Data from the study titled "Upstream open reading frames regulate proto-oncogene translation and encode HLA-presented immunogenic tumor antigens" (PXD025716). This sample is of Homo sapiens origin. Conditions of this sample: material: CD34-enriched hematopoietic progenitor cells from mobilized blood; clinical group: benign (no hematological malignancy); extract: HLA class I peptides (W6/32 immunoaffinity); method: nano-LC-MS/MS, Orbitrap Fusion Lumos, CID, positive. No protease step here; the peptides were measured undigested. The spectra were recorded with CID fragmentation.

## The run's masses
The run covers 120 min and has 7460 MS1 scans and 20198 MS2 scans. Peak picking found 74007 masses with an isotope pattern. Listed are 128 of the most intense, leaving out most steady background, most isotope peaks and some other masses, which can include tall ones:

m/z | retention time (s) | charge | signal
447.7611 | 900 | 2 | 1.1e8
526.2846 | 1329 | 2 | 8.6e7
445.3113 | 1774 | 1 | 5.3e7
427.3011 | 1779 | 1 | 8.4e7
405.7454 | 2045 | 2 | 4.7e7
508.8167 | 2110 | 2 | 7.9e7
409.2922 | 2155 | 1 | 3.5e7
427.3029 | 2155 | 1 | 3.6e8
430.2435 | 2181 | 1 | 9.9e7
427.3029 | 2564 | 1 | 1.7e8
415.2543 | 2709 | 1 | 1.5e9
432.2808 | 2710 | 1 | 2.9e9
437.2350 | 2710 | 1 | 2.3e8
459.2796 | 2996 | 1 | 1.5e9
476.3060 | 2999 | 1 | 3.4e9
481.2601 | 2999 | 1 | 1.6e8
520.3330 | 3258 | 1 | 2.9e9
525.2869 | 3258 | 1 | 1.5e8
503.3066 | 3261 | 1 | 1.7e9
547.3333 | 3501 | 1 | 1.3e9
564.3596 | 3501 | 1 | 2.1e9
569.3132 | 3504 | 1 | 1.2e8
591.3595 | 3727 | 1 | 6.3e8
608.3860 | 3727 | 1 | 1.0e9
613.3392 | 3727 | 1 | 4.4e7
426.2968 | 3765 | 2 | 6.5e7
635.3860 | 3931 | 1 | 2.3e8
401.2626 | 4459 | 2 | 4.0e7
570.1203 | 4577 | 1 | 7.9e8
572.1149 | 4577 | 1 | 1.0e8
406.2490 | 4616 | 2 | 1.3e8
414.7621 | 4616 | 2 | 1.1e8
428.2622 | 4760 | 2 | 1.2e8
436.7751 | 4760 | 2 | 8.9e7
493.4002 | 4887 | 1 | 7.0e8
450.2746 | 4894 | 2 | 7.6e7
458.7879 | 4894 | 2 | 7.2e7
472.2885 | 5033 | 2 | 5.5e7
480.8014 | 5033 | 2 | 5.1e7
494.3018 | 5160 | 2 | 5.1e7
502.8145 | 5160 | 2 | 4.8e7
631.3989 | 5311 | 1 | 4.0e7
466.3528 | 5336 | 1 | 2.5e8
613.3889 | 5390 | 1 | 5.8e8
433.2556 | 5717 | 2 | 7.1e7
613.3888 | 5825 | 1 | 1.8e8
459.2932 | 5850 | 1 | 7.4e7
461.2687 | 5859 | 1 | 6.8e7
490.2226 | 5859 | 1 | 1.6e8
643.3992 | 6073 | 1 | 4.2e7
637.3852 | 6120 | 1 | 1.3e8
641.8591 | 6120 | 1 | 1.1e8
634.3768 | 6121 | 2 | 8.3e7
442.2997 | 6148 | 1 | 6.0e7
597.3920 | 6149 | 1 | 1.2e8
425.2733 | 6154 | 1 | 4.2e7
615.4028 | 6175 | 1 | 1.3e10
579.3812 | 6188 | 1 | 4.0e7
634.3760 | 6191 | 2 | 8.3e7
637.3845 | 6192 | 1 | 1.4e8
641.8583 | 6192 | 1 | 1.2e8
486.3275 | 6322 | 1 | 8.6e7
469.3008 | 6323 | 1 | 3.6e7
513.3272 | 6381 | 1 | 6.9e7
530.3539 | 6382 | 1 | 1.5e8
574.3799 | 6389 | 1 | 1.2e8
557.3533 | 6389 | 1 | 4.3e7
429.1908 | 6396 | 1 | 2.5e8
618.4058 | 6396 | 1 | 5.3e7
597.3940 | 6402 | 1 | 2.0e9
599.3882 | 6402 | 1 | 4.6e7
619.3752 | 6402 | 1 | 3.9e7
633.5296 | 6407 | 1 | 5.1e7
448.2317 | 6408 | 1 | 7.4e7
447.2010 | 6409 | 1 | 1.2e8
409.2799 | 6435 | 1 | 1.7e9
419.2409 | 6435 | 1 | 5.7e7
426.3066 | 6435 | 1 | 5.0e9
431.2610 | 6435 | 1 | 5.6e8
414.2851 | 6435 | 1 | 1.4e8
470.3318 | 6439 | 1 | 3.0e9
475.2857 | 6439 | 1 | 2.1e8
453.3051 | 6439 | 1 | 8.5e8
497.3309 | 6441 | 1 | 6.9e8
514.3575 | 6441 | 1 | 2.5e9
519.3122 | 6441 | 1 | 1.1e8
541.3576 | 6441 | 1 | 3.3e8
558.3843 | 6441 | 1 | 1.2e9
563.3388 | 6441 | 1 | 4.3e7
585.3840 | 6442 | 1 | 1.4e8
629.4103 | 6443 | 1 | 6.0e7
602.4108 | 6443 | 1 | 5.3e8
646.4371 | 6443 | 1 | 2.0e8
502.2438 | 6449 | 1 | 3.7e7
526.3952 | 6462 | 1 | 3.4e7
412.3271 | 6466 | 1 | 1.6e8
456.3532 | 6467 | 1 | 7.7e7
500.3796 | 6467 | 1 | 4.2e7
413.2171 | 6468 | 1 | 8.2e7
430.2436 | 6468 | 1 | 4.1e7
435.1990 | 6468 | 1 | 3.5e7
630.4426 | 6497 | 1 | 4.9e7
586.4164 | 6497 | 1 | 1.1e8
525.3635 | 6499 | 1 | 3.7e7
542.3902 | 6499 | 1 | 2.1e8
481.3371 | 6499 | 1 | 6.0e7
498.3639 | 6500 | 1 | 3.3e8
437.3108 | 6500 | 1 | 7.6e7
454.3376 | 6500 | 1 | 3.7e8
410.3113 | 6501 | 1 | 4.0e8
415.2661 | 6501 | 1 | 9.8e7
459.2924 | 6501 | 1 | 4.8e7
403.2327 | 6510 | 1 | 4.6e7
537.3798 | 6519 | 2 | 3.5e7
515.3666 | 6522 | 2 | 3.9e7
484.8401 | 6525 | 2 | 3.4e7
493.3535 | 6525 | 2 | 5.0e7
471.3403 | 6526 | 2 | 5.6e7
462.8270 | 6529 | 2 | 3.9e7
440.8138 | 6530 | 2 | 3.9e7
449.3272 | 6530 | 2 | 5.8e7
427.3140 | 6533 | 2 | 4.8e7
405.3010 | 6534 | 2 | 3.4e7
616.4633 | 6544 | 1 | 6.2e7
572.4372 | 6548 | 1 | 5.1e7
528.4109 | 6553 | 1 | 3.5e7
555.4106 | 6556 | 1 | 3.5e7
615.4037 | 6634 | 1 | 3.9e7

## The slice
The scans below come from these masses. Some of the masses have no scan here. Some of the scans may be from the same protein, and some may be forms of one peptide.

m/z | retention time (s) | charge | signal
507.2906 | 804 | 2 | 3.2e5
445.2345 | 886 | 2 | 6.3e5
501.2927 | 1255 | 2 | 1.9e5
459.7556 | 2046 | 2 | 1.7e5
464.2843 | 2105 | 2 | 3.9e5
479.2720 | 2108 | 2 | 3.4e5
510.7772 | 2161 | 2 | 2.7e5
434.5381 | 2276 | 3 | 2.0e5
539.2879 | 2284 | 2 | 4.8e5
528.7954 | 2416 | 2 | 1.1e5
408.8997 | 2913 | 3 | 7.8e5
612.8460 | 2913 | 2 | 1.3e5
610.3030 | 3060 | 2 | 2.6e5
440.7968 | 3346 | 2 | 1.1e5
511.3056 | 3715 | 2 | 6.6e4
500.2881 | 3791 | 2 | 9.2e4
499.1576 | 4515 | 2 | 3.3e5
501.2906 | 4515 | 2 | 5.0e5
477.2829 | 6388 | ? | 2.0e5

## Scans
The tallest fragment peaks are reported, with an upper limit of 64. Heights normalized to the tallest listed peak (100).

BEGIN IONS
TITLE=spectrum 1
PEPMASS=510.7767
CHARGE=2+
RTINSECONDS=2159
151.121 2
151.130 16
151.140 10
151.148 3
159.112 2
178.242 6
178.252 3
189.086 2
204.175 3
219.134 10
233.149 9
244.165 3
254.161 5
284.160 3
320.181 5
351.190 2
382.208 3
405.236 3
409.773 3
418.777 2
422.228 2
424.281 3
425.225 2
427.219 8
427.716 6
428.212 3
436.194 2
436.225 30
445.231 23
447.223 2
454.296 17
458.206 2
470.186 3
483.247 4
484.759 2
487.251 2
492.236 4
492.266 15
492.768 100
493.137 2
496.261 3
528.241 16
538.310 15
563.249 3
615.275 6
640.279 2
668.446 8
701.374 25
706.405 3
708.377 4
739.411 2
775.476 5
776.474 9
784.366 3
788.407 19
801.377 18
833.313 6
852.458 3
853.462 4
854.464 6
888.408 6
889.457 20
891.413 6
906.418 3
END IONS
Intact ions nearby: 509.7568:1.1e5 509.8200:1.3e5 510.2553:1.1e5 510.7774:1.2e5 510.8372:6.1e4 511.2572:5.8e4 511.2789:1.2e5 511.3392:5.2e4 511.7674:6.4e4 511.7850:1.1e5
Annotated peaks: y2 at 233.149 | b2 at 254.161 | y3 at 320.181 | b6++ at 351.190 | PGNI internal at 382.208 | b4 at 425.225 | b8-H2O++ at 436.225 | b8++ at 445.231 | y4 at 483.247 | b5 at 538.310 | b6 at 701.374 | b7 at 788.407 | b8 at 889.457
Sequence: RPGNIYSTL
Estimated confidence: 99%
Close rivals: none
Source protein: Raftlin (RFTN1, Q14699)

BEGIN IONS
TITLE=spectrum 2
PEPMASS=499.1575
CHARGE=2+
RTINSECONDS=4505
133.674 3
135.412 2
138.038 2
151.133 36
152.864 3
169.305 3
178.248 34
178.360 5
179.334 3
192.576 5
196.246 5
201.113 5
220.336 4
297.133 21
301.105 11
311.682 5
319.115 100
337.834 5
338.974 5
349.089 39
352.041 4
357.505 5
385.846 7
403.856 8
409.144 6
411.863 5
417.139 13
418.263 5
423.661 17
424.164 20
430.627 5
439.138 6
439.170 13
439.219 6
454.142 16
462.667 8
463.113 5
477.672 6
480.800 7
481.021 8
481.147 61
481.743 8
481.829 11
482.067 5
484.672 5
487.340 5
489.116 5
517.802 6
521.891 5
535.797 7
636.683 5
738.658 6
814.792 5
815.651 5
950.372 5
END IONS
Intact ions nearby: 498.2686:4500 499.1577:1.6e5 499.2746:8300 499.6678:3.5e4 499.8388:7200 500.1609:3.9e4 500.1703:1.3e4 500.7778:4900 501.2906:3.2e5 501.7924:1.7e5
Annotated peaks: nothing assigned
Sequence: no reliable match

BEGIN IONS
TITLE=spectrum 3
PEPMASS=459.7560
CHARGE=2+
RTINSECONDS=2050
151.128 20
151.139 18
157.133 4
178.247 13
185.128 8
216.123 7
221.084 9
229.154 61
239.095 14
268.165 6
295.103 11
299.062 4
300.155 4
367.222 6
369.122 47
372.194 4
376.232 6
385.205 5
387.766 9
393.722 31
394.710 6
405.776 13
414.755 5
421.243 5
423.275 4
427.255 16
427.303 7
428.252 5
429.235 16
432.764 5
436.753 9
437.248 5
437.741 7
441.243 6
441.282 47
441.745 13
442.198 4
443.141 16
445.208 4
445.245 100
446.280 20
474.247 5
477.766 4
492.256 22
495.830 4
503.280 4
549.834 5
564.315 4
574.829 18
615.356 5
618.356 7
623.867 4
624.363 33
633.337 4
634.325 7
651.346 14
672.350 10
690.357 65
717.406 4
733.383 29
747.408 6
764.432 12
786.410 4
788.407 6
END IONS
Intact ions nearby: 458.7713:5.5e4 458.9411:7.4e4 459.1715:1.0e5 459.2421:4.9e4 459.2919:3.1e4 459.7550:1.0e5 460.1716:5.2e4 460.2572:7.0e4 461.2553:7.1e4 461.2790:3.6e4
Annotated peaks: y2 at 229.154 | b3 at 268.165 | b8-H2O++ at 385.205 | y4 at 427.255 | b5-H2O at 474.247 | b5 at 492.256 | y5 at 564.315 | y6-H2O at 633.337 | y6 at 651.346 | b7-H2O at 672.350 | b7 at 690.357 | y7 at 764.432
Sequence: GPLSHPTPL
Estimated confidence: 99%
Close rivals: none
Source protein: Nuclear pore complex protein Nup214 (NUP214, P35658)

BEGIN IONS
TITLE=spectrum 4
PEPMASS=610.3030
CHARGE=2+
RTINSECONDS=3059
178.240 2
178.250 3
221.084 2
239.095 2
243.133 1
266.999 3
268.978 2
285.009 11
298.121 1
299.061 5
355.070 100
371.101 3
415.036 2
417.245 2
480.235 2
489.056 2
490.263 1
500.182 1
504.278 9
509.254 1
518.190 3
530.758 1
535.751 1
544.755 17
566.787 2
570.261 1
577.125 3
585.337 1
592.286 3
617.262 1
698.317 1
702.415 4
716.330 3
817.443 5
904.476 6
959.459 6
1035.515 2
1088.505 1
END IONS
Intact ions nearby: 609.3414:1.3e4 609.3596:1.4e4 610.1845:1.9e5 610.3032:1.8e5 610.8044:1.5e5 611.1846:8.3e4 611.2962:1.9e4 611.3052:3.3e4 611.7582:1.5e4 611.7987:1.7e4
Annotated peaks: y2-H2O at 243.133 | b3-H2O at 298.121 | y3 at 417.245 | b9++ at 480.235 | b5-H2O at 500.182 | y4 at 504.278 | y9-H2O++ at 509.254 | b5 at 518.190 | b10-H2O++ at 535.751 | b10++ at 544.755 | y10++ at 566.787 | y5-H2O at 585.337 | b6 at 617.262 | b7-H2O at 698.317 | y6 at 702.415 | b7 at 716.330 | y7 at 817.443 | y8 at 904.476 | b9 at 959.459 | y9 at 1035.515 | b10 at 1088.505
Sequence: SPMSDVVSREL
Estimated confidence: 99%
Close rivals: none
Source protein: IQ calmodulin-binding motif-containing protein 1 (IQCB1, Q15051)

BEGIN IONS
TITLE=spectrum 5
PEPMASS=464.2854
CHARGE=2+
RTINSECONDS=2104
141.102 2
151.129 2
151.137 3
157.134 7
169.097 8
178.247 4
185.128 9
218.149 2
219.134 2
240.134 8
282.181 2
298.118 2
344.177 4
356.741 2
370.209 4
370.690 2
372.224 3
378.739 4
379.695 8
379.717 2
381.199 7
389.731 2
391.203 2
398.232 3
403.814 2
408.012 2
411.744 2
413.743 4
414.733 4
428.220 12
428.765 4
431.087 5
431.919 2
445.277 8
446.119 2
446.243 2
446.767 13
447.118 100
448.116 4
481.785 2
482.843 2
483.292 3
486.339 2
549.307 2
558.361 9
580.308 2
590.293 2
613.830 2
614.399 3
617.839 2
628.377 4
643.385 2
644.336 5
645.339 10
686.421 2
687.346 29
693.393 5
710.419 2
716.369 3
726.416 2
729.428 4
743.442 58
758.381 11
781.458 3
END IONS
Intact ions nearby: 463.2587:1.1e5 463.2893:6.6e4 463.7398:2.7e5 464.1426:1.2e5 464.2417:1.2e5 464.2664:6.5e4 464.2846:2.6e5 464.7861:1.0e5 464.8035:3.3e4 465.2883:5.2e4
Annotated peaks: a2 at 157.134 | b2 at 185.128 | y2 at 218.149 | b4 at 370.209 | y7++ at 372.224 | y8++ at 428.765 | y4 at 445.277 | b5 at 483.292 | y5 at 558.361 | b6-NH3 at 580.308 | y6 at 686.421 | b7-NH3 at 693.393 | b7 at 710.419 | y7-NH3 at 726.416 | y7 at 743.442 | b8 at 781.458
Sequence: ALGQINIAK
Estimated confidence: 99%
Close rivals: none
Source protein: GTP-binding protein 4 (GTPBP4, Q9BZE4)
Apparently also in the isolation window: APAPSTVHF, 2+, precursor 463.74. Ions: b2 at 169.097 | b3 at 240.134 | y5 at 590.293 | y6 at 687.346 | y7 at 758.381

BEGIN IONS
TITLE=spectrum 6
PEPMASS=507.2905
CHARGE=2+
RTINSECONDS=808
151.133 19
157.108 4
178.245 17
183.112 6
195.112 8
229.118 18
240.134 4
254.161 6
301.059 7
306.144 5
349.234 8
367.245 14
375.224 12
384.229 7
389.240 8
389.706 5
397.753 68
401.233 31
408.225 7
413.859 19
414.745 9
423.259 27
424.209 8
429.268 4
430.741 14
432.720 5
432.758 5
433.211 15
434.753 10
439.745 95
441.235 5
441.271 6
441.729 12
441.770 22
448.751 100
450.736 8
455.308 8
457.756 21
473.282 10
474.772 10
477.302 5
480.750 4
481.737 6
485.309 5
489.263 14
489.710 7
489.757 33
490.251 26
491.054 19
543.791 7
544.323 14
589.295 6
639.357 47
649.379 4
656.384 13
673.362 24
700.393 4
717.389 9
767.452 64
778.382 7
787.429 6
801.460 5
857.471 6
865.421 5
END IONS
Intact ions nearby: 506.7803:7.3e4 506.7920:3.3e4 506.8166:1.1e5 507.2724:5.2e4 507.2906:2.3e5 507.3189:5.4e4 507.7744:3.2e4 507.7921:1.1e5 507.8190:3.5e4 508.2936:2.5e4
Annotated peaks: y2-H2O at 229.118 | b2 at 254.161 | b3-H2O at 349.234 | b3 at 367.245 | y3 at 375.224 | b7++ at 384.229 | b8-H2O++ at 439.745 | b8++ at 448.751 | b6 at 639.357 | b7 at 767.452 | y8 at 857.471
Sequence: RPISGQKEV
Estimated confidence: 99%
Close rivals: none
Source protein: Stromal cell-derived factor 2 (SDF2, Q99470)
Apparently also in the isolation window: NPKEAGQRL, 2+, precursor 506.78. Ions: y4 at 473.282 | y5 at 544.323 | y6 at 673.362 | y7 at 801.460

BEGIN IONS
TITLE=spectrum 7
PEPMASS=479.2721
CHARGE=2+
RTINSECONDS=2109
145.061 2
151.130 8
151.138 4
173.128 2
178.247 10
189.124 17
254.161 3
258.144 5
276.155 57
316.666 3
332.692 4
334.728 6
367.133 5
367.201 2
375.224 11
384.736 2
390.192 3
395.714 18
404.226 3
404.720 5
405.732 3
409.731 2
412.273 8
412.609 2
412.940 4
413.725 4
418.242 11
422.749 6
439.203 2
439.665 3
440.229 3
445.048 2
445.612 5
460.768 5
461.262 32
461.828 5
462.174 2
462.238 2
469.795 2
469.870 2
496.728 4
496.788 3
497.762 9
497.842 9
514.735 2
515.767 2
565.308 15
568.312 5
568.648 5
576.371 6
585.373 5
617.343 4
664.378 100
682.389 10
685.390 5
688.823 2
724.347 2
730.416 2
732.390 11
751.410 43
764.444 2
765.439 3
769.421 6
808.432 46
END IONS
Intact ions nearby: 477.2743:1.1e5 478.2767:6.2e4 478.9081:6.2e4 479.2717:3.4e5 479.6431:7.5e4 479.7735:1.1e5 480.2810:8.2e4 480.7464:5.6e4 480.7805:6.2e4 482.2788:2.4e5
Annotated peaks: nothing assigned
Sequence: no peptide assigned

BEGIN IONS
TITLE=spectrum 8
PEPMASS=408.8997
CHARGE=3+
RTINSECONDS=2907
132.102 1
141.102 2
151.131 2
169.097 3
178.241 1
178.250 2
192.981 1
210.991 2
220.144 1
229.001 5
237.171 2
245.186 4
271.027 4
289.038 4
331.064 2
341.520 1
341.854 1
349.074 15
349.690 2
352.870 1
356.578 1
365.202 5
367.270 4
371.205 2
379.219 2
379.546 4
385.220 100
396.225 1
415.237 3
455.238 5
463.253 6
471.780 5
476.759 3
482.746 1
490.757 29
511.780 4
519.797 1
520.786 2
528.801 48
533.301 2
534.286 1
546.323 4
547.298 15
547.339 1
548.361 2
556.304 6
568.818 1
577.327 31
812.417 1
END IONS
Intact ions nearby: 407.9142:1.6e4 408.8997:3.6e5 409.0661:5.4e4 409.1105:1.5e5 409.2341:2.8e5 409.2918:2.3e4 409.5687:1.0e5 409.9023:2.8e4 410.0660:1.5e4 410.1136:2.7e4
Annotated peaks: y1 at 132.102 | a2 at 141.102 | b2 at 169.097 | y2 at 245.186 | y9+++ at 352.870 | y10+++ at 385.220 | b4 at 396.225 | y7++ at 415.237 | y8++ at 471.780 | b9++ at 490.757 | y9-H2O++ at 519.797 | y9++ at 528.801 | b10++ at 547.298 | y10-NH3++ at 568.818 | y10++ at 577.327
Sequence: APNLGRSFHIL
Estimated confidence: 99%
Close rivals: none
Source protein: Nucleoporin SEH1 (SEH1L, Q96EE3)

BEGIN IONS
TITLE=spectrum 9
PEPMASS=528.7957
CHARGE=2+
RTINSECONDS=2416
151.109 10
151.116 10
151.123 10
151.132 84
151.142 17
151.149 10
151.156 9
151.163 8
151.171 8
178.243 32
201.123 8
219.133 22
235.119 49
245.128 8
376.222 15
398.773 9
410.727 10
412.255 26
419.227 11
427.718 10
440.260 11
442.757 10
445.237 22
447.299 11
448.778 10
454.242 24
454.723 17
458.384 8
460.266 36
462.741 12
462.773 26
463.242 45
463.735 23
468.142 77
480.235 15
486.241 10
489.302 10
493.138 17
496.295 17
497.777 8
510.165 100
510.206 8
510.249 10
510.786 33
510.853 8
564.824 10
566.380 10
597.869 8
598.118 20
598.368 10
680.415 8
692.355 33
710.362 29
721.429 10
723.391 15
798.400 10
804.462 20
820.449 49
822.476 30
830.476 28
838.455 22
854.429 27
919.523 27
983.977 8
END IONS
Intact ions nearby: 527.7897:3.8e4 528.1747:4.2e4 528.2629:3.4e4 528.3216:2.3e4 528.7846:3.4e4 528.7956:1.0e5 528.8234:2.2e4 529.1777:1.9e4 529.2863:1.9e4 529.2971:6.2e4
Annotated peaks: y2-H2O at 201.123 | y2 at 219.133 | b2 at 235.119 | b7-H2O++ at 410.727 | b8-H2O++ at 454.242 | y8++ at 460.266 | b8++ at 463.242 | b6-H2O at 692.355 | b6 at 710.362 | y6 at 721.429 | y7-H2O at 804.462 | b7-H2O at 820.449 | y7 at 822.476 | b7 at 838.455 | y8 at 919.523
Sequence: HPTFNLKSL
Estimated confidence: 99%
Close rivals: none
Source protein: E3 ubiquitin-protein ligase RNF135 (RNF135, Q8IUD6)

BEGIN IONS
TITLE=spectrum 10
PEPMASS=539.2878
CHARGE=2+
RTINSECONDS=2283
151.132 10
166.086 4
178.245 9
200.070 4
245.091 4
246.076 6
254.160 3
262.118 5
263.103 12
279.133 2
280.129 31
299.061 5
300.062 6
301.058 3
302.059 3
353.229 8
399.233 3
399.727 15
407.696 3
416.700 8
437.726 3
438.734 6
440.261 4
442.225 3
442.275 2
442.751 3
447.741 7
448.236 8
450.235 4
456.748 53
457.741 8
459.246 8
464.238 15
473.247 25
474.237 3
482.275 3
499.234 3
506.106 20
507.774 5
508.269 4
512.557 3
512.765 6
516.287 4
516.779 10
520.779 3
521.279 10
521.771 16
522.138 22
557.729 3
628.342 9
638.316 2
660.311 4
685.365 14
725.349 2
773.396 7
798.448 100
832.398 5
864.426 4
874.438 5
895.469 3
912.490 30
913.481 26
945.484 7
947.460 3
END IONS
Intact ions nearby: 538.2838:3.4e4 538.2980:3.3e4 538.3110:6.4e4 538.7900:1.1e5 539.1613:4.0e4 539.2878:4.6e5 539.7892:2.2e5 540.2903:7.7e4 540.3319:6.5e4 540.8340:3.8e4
Annotated peaks: y1 at 166.086 | b2 at 254.160 | y2-H2O at 262.118 | y2-NH3 at 263.103 | y2 at 280.129 | b3 at 353.229 | b8++ at 399.727 | b4 at 440.261 | b9-H2O++ at 447.741 | b9-NH3++ at 448.236 | y4 at 450.235 | b9++ at 456.748 | b6 at 628.342 | y6 at 638.316 | b7 at 685.365 | y7 at 725.349 | b8 at 798.448 | b9-NH3 at 895.469 | b9 at 912.490
Sequence: RPVSSTGINF
Estimated confidence: 99%
Close rivals: none
Source protein: Nuclear receptor coactivator 5 (NCOA5, Q9HCD5)

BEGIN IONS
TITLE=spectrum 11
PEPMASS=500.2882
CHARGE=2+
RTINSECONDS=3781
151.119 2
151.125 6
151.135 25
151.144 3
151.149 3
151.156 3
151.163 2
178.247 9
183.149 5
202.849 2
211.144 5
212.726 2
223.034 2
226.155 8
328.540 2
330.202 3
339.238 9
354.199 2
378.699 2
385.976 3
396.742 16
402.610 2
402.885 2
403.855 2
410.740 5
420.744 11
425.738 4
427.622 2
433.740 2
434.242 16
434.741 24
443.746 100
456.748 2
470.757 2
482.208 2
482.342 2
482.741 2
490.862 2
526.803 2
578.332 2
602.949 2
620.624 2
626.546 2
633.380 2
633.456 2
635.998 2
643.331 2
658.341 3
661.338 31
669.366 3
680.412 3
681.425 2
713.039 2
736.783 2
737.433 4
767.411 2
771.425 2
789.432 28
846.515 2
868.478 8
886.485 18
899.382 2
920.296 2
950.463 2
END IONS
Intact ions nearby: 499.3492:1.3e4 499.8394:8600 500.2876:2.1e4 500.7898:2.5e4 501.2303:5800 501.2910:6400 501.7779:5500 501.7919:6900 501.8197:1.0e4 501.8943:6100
Annotated peaks: a2 at 183.149 | b2 at 211.144 | PK internal at 226.155 | b3 at 339.238 | b8-H2O++ at 425.738 | b8++ at 434.741 | y8++ at 443.746 | y6 at 661.338 | b6 at 680.412 | b7 at 737.433 | y7 at 789.432 | b8 at 868.478 | y8 at 886.485
Sequence: LPKPPFGML
Estimated confidence: 99%
Close rivals: none
Source protein: Zinc finger protein 281 (ZNF281, Q9Y2X9)

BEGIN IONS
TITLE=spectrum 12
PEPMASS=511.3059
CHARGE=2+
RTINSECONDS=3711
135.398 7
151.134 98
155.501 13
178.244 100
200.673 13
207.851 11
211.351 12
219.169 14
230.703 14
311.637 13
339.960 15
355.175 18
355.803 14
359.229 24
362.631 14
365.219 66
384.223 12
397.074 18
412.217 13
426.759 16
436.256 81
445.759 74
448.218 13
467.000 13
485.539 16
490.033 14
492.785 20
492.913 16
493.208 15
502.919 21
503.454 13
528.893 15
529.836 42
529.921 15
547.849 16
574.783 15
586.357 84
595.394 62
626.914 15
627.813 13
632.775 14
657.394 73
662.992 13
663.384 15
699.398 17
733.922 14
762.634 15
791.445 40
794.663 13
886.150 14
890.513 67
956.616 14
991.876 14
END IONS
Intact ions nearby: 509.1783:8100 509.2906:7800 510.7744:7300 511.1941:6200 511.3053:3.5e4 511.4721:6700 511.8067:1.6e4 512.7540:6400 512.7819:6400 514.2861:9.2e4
Annotated peaks: y4 at 359.229 | b4 at 365.219 | b5 at 436.256 | y7 at 586.357 | y8 at 657.394 | b8 at 663.384 | b10 at 791.445 | b11 at 890.513
Sequence: APPVAAGVGAVL
Estimated confidence: 90%
Close rivals: none
Source protein: Stabilin-1 (STAB1, Q9NY15)

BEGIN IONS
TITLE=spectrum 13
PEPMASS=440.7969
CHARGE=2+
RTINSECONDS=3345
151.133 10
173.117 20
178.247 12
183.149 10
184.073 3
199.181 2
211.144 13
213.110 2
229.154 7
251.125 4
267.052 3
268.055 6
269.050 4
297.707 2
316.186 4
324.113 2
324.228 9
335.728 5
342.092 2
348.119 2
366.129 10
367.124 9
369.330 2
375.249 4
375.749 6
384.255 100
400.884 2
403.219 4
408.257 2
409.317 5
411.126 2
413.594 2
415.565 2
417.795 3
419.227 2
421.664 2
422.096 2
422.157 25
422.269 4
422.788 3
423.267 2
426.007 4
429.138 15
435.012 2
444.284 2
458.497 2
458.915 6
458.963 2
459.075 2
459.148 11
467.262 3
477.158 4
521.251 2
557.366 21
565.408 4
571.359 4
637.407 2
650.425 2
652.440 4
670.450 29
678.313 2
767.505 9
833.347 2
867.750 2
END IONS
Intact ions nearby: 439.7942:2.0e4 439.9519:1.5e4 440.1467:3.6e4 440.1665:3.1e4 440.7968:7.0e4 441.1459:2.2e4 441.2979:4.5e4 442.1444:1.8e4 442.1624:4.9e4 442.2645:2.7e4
Annotated peaks: a2 at 183.149 | b2 at 211.144 | y2 at 229.154 | y3 at 316.186 | b3 at 324.228 | y6++ at 335.728 | b7++ at 375.249 | y7++ at 384.255 | y4 at 444.284 | y5 at 557.366 | b5 at 565.408 | b6 at 652.440 | y6 at 670.450 | y7 at 767.505
Sequence: LPLLKSPL
Estimated confidence: 98%
Close rivals: none
Source protein: Stalled ribosome sensor GCN1 (GCN1, Q92616)

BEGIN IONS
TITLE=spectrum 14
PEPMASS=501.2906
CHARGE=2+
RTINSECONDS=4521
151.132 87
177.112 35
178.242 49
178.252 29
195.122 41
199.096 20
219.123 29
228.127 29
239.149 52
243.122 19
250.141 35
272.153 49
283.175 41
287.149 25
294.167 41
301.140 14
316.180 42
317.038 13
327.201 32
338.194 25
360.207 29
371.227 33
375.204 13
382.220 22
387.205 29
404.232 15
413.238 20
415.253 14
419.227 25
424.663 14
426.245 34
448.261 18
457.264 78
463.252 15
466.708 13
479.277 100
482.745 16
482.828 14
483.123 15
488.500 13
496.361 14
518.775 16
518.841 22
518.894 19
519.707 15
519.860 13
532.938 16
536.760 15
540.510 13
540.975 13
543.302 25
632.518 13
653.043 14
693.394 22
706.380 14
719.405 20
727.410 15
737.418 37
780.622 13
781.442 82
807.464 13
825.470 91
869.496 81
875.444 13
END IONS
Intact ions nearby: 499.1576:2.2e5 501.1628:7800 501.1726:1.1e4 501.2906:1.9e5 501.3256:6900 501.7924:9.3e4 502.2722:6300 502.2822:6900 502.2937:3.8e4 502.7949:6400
Annotated peaks: nothing assigned
Sequence: unidentified

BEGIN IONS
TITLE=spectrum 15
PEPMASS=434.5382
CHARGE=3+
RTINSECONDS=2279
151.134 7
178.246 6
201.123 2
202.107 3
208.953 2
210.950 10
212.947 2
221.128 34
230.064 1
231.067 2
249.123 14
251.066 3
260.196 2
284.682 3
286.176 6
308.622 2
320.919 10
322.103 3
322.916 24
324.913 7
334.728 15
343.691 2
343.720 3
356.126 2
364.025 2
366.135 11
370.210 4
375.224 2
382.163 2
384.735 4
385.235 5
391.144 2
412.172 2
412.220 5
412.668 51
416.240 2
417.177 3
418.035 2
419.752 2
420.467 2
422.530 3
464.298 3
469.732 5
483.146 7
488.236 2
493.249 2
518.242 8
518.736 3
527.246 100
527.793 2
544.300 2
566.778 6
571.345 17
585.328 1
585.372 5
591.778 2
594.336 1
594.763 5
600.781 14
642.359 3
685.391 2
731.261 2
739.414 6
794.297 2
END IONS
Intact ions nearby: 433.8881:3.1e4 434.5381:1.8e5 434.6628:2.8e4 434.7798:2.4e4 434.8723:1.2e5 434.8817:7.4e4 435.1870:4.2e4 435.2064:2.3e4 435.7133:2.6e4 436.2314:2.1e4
Annotated peaks: a2 at 221.128 | b2 at 249.123 | y2 at 260.196 | y5++ at 286.176 | b5++ at 308.622 | y6++ at 343.691 | b6++ at 366.135 | y3 at 375.224 | y7++ at 412.220 | y8++ at 469.732 | DDHD internal at 483.146 | y9-H2O++ at 518.242 | y9-NH3++ at 518.736 | y9++ at 527.246 | y5 at 571.345 | y10-H2O++ at 591.778 | y10++ at 600.781 | b6 at 731.261
Sequence: TFDDHDPVDKI
Estimated confidence: 99%
Close rivals: none
Source protein: Heterogeneous nuclear ribonucleoproteins A2/B1 (HNRNPA2B1, P22626)

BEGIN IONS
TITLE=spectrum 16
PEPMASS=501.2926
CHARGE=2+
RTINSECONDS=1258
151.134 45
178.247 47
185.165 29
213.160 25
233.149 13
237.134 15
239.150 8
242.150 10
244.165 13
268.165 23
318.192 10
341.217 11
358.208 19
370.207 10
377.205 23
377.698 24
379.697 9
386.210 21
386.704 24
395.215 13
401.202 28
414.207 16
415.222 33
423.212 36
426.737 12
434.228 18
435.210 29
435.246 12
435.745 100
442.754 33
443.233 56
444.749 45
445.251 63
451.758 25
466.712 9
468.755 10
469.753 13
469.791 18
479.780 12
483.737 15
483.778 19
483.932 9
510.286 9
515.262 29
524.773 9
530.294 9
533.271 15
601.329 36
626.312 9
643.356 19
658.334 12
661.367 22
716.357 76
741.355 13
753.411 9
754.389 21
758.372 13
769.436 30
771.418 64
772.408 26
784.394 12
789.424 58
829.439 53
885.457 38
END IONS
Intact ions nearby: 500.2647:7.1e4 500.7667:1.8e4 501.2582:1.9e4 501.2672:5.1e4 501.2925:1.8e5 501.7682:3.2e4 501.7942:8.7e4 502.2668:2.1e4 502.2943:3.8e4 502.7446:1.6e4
Annotated peaks: a2 at 185.165 | b2 at 213.160 | y2 at 233.149 | b3 at 341.217 | y3 at 370.207 | y6-H2O++ at 386.210 | y6-NH3++ at 386.704 | y6++ at 395.215 | b7-H2O++ at 426.737 | b7++ at 435.745 | y7-H2O++ at 442.754 | y7++ at 451.758 | y4-H2O at 515.262 | y4 at 533.271 | y5-H2O at 643.356 | y5 at 661.367 | b6 at 769.436 | y6-H2O at 771.418 | y6 at 789.424
Sequence: VLQKYHTI
Estimated confidence: 99%
Close rivals: none
Source protein: Heterogeneous nuclear ribonucleoproteins A2/B1 (HNRNPA2B1, P22626)
Apparently also in the isolation window: ATIDGSVNPK, 2+, precursor 501.27. Ions: y2 at 244.165 | y3 at 358.208 | b4 at 401.202 | y6 at 601.329 | y7 at 716.357 | b8 at 758.372 | y8 at 829.439

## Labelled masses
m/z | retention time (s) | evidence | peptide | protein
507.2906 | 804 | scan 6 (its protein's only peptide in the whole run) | RPISGQKEV | SDF2 (rests on one peptide)
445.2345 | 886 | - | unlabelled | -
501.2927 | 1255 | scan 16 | VLQKYHTI | HNRNPA2B1
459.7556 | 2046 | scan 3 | GPLSHPTPL | NUP214
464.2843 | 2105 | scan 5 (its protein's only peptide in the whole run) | ALGQINIAK | GTPBP4 (rests on one peptide)
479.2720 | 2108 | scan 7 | unlabelled | -
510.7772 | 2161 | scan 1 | RPGNIYSTL | RFTN1
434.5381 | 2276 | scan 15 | TFDDHDPVDKI | HNRNPA2B1
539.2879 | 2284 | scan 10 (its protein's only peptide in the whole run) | RPVSSTGINF | NCOA5 (rests on one peptide)
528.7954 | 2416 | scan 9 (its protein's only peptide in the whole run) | HPTFNLKSL | RNF135 (rests on one peptide)
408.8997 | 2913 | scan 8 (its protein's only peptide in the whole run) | APNLGRSFHIL | SEH1L (rests on one peptide)
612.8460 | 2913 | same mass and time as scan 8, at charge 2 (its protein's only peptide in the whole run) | APNLGRSFHIL | SEH1L (rests on one peptide)
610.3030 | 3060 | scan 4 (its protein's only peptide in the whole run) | SPMSDVVSREL | IQCB1 (rests on one peptide)
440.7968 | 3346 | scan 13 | LPLLKSPL | GCN1
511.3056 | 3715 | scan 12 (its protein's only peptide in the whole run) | APPVAAGVGAVL | STAB1 (rests on one peptide)
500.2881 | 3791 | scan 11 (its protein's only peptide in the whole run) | LPKPPFGML | ZNF281 (rests on one peptide)
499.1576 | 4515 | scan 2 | unlabelled | -
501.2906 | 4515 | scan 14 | unlabelled | -
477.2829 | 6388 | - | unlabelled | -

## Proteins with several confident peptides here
- Scans 15 and 16: 2 peptides of Heterogeneous nuclear ribonucleoproteins A2/B1 (HNRNPA2B1, P22626). These scans cover residues 159-177 of its 353 residues.